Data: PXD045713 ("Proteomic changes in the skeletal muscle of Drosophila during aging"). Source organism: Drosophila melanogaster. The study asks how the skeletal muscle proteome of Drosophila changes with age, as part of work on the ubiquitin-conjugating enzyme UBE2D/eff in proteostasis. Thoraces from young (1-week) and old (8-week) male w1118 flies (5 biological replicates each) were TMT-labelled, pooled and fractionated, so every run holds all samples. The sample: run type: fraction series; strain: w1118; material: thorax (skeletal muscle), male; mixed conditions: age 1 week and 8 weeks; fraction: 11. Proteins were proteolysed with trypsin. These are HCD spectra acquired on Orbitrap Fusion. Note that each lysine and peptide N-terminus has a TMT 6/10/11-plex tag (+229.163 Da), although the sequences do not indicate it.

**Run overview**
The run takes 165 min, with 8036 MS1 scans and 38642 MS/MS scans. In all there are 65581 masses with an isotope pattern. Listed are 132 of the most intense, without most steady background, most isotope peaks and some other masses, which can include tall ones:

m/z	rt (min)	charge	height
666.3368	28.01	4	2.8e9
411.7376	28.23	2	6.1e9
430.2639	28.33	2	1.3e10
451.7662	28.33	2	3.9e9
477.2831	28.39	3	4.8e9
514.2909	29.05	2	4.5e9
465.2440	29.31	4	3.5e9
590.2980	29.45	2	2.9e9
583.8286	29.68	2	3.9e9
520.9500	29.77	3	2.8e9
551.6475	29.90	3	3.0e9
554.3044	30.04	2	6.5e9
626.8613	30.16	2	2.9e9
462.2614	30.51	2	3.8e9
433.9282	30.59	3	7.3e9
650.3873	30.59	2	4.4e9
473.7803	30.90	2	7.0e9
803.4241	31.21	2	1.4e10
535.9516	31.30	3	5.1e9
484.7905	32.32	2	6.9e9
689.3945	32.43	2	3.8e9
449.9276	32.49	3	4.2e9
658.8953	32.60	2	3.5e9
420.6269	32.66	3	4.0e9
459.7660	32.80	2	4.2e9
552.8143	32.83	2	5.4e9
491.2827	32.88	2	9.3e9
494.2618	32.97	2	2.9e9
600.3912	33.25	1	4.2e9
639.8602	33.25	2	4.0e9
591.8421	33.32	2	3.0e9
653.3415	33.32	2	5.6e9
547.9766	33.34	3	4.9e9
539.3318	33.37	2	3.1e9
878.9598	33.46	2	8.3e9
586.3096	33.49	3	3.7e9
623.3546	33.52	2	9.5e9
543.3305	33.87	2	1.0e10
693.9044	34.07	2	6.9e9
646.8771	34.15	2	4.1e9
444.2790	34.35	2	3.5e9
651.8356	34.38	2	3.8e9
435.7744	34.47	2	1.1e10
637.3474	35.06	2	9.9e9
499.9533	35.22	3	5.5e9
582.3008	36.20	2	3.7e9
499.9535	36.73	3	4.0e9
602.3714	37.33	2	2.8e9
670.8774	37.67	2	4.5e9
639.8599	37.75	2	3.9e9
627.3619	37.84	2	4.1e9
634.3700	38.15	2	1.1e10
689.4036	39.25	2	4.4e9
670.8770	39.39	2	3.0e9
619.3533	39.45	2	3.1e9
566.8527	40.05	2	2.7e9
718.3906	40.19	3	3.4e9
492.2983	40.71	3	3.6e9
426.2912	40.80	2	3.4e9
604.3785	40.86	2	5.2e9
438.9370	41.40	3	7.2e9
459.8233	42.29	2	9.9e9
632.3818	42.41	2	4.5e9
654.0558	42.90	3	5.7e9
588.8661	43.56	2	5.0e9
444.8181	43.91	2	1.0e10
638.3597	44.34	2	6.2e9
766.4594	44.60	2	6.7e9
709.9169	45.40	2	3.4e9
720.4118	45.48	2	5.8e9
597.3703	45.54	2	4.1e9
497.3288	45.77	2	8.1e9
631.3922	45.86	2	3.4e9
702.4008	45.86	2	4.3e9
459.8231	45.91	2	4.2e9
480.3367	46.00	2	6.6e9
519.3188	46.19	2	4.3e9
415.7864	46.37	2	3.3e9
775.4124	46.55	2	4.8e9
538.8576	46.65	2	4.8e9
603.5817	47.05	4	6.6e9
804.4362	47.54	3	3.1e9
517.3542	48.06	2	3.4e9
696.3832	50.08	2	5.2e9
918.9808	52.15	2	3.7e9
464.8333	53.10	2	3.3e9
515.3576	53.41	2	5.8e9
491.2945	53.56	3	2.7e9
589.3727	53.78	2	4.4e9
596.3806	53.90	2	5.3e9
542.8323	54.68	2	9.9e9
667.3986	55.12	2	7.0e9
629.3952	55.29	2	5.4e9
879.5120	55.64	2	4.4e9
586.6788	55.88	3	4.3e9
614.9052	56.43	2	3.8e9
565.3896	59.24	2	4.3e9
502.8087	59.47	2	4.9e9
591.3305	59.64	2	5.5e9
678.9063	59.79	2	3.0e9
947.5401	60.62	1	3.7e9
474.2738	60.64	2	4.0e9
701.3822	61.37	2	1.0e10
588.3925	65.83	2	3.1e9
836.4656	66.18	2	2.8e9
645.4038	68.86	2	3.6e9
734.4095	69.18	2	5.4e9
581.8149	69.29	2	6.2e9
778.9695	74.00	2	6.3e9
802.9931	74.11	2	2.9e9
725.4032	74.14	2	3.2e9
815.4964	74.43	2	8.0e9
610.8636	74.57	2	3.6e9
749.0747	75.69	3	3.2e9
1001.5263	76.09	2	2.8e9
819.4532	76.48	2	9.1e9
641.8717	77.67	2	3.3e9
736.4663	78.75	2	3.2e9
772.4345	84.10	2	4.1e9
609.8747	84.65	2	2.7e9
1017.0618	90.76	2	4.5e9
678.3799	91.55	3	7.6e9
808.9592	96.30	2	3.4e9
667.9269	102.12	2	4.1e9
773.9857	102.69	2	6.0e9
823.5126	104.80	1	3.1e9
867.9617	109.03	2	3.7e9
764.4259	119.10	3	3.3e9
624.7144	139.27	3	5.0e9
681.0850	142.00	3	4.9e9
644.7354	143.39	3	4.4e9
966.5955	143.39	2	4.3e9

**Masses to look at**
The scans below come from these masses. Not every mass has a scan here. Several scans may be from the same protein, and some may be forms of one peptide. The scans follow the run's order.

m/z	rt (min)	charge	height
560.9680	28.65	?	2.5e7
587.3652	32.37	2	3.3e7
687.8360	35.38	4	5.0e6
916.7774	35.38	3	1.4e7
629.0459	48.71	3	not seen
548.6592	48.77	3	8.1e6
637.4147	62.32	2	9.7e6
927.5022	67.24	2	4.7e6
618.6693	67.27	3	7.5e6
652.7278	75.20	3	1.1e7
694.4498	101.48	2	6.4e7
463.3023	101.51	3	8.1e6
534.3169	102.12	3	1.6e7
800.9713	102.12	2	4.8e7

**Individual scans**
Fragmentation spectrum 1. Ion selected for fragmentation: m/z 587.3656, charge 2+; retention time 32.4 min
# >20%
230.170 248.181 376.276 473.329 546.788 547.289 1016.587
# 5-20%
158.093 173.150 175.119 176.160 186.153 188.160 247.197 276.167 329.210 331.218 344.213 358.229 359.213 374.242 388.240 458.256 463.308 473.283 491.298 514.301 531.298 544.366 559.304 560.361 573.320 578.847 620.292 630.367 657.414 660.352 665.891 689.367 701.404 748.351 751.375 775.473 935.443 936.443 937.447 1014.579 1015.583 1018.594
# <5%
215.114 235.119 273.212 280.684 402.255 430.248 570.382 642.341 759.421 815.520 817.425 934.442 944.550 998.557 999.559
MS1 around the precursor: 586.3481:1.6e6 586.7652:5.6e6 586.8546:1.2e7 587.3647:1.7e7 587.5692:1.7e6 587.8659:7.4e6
Annotation: y1 +K 376.276, y2 +P 473.329, y3 +A 544.366, y6 +ATV 815.520, b1 +E 359.213, b2 +A 430.248, b3 +T 531.298, b4 +V 630.367, b5 +A 701.404, a1 331.218, a2 402.255, intact tag 230.170
Suggested sequence: EATVAPK
Probability correct: 99%
Alternatives: n/a

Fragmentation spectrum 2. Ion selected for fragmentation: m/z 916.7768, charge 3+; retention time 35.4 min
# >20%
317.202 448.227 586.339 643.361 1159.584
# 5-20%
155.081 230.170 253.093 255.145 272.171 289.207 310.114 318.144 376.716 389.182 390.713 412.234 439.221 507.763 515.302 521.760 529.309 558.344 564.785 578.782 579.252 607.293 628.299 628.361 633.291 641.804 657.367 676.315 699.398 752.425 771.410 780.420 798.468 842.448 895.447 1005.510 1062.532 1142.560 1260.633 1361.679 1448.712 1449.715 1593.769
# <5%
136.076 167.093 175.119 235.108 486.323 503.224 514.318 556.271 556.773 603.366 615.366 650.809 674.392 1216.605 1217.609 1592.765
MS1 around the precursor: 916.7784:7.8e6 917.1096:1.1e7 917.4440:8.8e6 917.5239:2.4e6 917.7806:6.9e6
Annotation: y1 +R 175.119, y2 +P 272.171, y5 +GSL 529.309, y6 +Q 657.367, y7 +N 771.410, y8 +A 842.448, y9 +Y 1005.510, y10 +G 1062.532, y11 +P 1159.584, y12 +T 1260.633, y13 +T 1361.679, y14 +S 1448.712, y16 +GS 1592.765, b1 +S 317.202, b3 +PT 515.302, b4 +A 586.339, b5 +G 643.361, b6 +H 780.420, b6²⁺ 390.713, b7 +D 895.447, b7²⁺ 448.227, b8²⁺ +F 521.760, b9²⁺ +N 578.782, b10²⁺ +G 607.293, b11²⁺ +S 650.809, y2-NH3 255.145, y11-NH3 1142.560, b7-H2O²⁺ 439.221, b11-H2O²⁺ 641.804, a1 289.207, a4 558.344, a5 615.366, a6 752.425, int PG 155.081, int YA 235.108, int HD 253.093, int GHD 310.114, int PGY 318.144, int PGYA 389.182, int PGYAN 503.224, int PTAGHD 579.252, imm. Y 136.076, intact tag 230.170, y14 isotope 1449.715, y16 isotope 1593.769
Suggested sequence: SPTAGHDFNGSSTTPGYANQGSLPR
Probability correct: 99%
Alternatives: n/a

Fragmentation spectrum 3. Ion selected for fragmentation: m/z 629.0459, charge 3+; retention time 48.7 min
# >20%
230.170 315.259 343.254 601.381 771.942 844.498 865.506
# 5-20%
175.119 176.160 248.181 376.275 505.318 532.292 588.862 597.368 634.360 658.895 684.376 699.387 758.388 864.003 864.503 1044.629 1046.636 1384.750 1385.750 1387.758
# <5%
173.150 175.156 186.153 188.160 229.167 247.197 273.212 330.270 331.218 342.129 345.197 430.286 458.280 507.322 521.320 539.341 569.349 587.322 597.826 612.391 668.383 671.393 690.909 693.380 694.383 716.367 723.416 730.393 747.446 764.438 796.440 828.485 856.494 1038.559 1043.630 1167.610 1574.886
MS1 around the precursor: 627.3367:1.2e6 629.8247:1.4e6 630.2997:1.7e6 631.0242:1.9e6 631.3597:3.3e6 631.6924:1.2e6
Annotation: y1 +K 376.275, y2 +E 505.318, y3 +E 634.360, y4 +L 747.446, y5 +P 844.498, y6²⁺ +K 601.381, y7²⁺ +D 658.895, y8²⁺ +E 723.416, y9²⁺ +P 771.942, b1 +I 343.254, b3 +PE 569.349, b4 +D 684.376, b5²⁺ +K 521.320, b8²⁺ +PLE 690.909, a1 315.259, int PED 342.129, int PEDK 699.387, int PEDKP 796.440, intact tag 230.170
Suggested sequence: IPEDKPLEEK
Probability correct: 99%
Alternatives: n/a

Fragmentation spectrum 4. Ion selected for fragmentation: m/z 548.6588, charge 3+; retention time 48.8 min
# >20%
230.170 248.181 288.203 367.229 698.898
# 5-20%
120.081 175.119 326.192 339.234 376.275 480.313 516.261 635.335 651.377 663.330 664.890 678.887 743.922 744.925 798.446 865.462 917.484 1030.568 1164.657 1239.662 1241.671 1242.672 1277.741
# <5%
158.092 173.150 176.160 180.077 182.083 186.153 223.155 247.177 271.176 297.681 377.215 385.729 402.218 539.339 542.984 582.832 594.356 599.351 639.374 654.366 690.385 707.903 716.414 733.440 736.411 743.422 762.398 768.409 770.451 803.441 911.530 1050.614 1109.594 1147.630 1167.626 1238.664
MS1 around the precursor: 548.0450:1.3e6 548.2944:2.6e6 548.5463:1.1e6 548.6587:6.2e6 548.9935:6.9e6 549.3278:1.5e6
Annotation: no assignments
Suggested sequence: none found

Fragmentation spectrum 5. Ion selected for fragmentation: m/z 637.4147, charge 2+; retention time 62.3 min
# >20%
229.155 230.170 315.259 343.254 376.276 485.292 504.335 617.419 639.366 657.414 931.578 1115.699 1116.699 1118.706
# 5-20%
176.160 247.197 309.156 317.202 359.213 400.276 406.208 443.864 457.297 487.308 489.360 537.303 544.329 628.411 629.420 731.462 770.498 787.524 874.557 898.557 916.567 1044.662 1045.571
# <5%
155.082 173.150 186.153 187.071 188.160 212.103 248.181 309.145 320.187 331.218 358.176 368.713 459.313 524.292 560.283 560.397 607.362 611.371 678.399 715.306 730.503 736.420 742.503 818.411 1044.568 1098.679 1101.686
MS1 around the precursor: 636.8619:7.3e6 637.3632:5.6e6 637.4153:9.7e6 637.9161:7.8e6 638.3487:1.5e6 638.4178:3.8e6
Annotation: y1 +K 376.276, y2 +Q 504.335, y3 +L 617.419, y4 +I 730.503, y5 +G 787.524, y6 +S 874.557, y7 +G 931.578, b1 +I 343.254, b2 +G 400.276, b3 +S 487.308, b4 +G 544.329, b5 +I 657.414, b6 +L 770.498, b7 +Q 898.557, a1 315.259, a3 459.313, a5 629.420, a6 742.503, prec-H2O²⁺ 628.411, intact tag 230.170
Suggested sequence: IGSGILQK
Probability correct: 99%
Alternatives: n/a

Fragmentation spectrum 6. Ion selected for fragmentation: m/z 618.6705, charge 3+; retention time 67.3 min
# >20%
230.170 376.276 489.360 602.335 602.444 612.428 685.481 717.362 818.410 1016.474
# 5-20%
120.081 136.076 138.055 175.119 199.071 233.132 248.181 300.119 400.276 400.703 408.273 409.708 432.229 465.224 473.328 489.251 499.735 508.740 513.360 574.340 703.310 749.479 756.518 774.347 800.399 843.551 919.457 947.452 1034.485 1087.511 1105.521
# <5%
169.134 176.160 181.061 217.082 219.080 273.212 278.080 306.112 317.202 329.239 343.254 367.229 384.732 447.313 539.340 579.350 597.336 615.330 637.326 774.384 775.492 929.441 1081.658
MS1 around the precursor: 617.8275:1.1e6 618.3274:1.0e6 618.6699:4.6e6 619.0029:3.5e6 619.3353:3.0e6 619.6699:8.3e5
Annotation: y1 +K 376.276, y2 +L 489.360, y3 +L 602.444, y4 +M[Oxidation] 749.479, b1 +S 317.202, b2 +D 432.229, b3 +G 489.251, b4 +L 602.335, b5 +D 717.362, b6 +T 818.410, b7 +E 947.452, b8 +S 1034.485, b9 +A 1105.521, y4-CH4SO 685.481, y5-CH4SO 756.518, y6-CH4SO 843.551, b6-H2O 800.399, b7-H2O 929.441, b8-H2O 1016.474, b9-H2O 1087.511, a4 574.340, a7 919.457, prec-CH4SO³⁺ 597.336, int DT-H2O 199.071, int DT 217.082, int AM[Oxidation] 219.080, int SAM[Oxidation] 306.112, intact tag 230.170
Suggested sequence: SDGLDTESAM[Oxidation]LLK
Probability correct: 99%
Alternatives: n/a

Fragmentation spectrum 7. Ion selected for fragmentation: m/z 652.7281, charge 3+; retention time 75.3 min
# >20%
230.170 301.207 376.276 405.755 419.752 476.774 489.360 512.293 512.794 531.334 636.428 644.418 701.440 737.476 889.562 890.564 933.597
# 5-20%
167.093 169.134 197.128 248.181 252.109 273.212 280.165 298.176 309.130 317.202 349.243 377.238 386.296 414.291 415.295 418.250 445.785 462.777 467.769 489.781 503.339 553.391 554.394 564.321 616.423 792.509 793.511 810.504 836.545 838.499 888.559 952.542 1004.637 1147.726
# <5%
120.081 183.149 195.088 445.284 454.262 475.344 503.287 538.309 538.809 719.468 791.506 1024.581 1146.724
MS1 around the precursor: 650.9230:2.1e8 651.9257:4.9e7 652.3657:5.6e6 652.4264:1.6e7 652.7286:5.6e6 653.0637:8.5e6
Annotation: y1 +K 376.276, y2 +L 489.360, y3 +F 636.428, y4 +T 737.476, y5 +V 836.545, y6 +P 933.597, y7 +A 1004.637, b1 +S 317.202, b2 +T 418.250, b3 +L 531.334, b4 +I 644.418, b5 +G 701.440, b6 +H 838.499, b6²⁺ 419.752, b7 +N 952.542, b7²⁺ 476.774, b8²⁺ +A 512.293, y4-H2O 719.468, b7-H2O²⁺ 467.769, b8-H2O²⁺ 503.287, a3 503.339, a4 616.423, a6 810.504, int GH-CO 167.093, int PV-CO 169.134, int GH 195.088, int PV 197.128, int HN 252.109, int PVT-H2O 280.165, int PVT 298.176, int GHN 309.130, imm. F 120.081, intact tag 230.170, b8²⁺ isotope 512.794
Suggested sequence: STLIGHNAPVTFLK
Probability correct: 99%
Alternatives: n/a

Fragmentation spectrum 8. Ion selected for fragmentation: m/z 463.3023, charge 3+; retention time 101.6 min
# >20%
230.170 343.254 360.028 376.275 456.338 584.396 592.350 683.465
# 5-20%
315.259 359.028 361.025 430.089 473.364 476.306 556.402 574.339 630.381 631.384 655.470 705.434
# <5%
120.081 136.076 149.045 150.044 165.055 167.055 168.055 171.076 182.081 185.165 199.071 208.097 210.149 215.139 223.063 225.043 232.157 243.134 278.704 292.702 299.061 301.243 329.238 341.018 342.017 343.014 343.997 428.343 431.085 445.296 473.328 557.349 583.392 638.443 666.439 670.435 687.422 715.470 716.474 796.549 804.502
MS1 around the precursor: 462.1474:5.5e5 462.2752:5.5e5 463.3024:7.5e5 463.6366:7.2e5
Annotation: y1 +K 376.275, y2²⁺ +S 232.157, y3 +E 592.350, y4 +L 705.434, y5 +V 804.502, b1 +I 343.254, b2 +L 456.338, b3 +Q 584.396, b4 +V 683.465, b5 +L 796.549, y2-H2O 445.296, y3-H2O 574.339, y4-H2O 687.422, b4-NH3 666.439, a1 315.259, a2 428.343, a3 556.402, a4 655.470, int LE-CO 215.139, int LE 243.134, intact tag 230.170
Suggested sequence: ILQVLESK
Probability correct: 99%
Alternatives: n/a

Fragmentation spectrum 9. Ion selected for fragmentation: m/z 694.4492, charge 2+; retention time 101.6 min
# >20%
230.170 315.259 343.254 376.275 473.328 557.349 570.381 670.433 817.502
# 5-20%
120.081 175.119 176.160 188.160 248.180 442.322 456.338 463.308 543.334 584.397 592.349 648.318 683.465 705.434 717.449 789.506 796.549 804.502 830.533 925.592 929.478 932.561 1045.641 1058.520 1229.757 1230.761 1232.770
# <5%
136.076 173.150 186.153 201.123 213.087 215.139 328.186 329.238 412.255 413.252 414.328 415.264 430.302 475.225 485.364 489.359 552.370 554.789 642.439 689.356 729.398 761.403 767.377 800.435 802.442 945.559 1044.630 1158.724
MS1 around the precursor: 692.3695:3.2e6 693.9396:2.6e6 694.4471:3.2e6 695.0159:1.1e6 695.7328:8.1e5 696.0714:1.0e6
The same neutral mass as scan 8, in a different charge state and at about the same time. Shared peaks include that scan's b2, b3, b4, b5, y1, y3, y4 and y5.
Annotation: y1 +K 376.275, y2 +S 463.308, y3 +E 592.349, y4 +L 705.434, y5 +V 804.502, y6 +Q 932.561, y7 +L 1045.641, b1 +I 343.254, b2 +L 456.338, b3 +Q 584.397, b4 +V 683.465, b5 +L 796.549, b6 +E 925.592, a1 315.259, intact tag 230.170
Suggested sequence: ILQVLESK
Probability correct: 99%
Alternatives: n/a

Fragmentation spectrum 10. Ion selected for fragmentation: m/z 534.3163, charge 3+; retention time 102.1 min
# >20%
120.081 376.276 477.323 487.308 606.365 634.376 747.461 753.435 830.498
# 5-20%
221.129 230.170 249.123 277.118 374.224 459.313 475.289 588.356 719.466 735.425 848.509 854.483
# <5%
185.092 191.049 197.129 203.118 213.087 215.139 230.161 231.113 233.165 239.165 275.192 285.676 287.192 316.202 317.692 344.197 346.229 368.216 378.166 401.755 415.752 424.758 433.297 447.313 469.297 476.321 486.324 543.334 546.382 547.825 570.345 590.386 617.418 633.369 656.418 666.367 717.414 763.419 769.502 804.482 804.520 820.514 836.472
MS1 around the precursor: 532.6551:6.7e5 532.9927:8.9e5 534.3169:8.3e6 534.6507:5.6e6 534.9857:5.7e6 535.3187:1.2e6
Annotation: y1 +K 376.276, y2 +T 477.323, y2²⁺ 239.165, y3 +E 606.365, y4 +F 753.435, y5 +T 854.483, b1 +G 287.192, b2 +S 374.224, b3 +I 487.308, b4 +F 634.376, b5 +L 747.461, b6 +T 848.509, y2-H2O²⁺ 230.161, y3-H2O 588.356, y4-H2O 735.425, y4-H2O²⁺ 368.216, y5-H2O 836.472, b3-H2O 469.297, b6-H2O 830.498, a2 346.229, a3 459.313, a5 719.466, a6 820.514, int LT-H2O 197.129, int LT 215.139, int TF-CO 221.129, int TF-H2O 231.113, int TF 249.123, int FE 277.118, int TFE 378.166, int IFLT 475.289, imm. F 120.081, intact tag 230.170
Suggested sequence: GSIFLTFETK
Probability correct: 99%
Alternatives: n/a

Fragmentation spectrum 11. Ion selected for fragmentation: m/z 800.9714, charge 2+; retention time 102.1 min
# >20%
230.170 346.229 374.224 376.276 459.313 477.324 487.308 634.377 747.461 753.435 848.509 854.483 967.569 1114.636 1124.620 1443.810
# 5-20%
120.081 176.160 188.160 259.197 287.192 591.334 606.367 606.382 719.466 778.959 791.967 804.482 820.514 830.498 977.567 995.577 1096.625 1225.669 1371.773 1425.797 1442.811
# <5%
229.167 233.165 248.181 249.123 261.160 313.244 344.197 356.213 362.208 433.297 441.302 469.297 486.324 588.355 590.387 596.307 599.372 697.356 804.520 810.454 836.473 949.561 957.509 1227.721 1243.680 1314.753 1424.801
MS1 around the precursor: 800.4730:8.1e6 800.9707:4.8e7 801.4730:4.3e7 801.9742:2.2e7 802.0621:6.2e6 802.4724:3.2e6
Same neutral mass as scan 10, in a different charge state and at about the same time. The peaks in common include that scan's b4, b5, b6, y1, y2, y3, y4 and y5.
Annotation: y1 +K 376.276, y2 +T 477.324, y3 +E 606.367, y4 +F 753.435, y5 +T 854.483, y6 +L 967.569, y7 +F 1114.636, y8 +I 1227.721, y9 +S 1314.753, b1 +G 287.192, b2 +S 374.224, b3 +I 487.308, b4 +F 634.377, b5 +L 747.461, b6 +T 848.509, b7 +F 995.577, b8 +E 1124.620, b9 +T 1225.669, y3-H2O 588.355, y5-H2O 836.473, y6-H2O 949.561, y7-H2O 1096.625, b2-H2O 356.213, b3-H2O 469.297, b6-H2O 830.498, b7-H2O 977.567, a1 259.197, a2 346.229, a3 459.313, a4 606.382, a5 719.466, a6 820.514, prec-H2O²⁺ 791.967, int IF-CO 233.165, int TF 249.123, int IF 261.160, int FLT-H2O 344.197, int FLT 362.208, imm. F 120.081, intact tag 230.170
Suggested sequence: GSIFLTFETK
Probability correct: 99%
Alternatives: n/a

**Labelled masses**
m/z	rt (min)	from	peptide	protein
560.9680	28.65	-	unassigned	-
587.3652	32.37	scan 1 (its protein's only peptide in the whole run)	EATVAPK	DnaJ homolog subfamily C member 21 (Q9W0X8) (rests on one peptide)
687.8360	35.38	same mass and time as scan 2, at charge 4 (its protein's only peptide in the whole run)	SPTAGHDFNGSSTTPGYANQGSLPR	Pax (rests on one peptide)
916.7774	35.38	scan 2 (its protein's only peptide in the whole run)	SPTAGHDFNGSSTTPGYANQGSLPR	Pax (rests on one peptide)
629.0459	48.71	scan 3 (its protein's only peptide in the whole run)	IPEDKPLEEK	CDC40 (rests on one peptide)
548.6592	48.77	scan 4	unassigned	-
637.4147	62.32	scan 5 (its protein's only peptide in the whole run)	IGSGILQK	Uncharacterized protein, isoform B (Q7KUX2) (rests on one peptide)
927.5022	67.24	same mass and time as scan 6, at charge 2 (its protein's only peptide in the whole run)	SDGLDTESAM[Oxidation]LLK	5PtaseI (rests on one peptide)
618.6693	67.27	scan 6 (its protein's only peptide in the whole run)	SDGLDTESAM[Oxidation]LLK	5PtaseI (rests on one peptide)
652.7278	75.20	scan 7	STLIGHNAPVTFLK	GH25853p (Q9VIU8)
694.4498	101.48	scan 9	ILQVLESK	GH25853p (Q9VIU8)
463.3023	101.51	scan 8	ILQVLESK	GH25853p (Q9VIU8)
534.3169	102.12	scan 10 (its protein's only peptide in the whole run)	GSIFLTFETK	La (rests on one peptide)
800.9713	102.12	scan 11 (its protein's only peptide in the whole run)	GSIFLTFETK	La (rests on one peptide)

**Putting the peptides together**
- Scans 7, 8 and 9: 2 peptides of GH25853p (Dmel\CG10132, Q9VIU8). These scans cover residues 708-715 and 1249-1262 of its 1361 residues.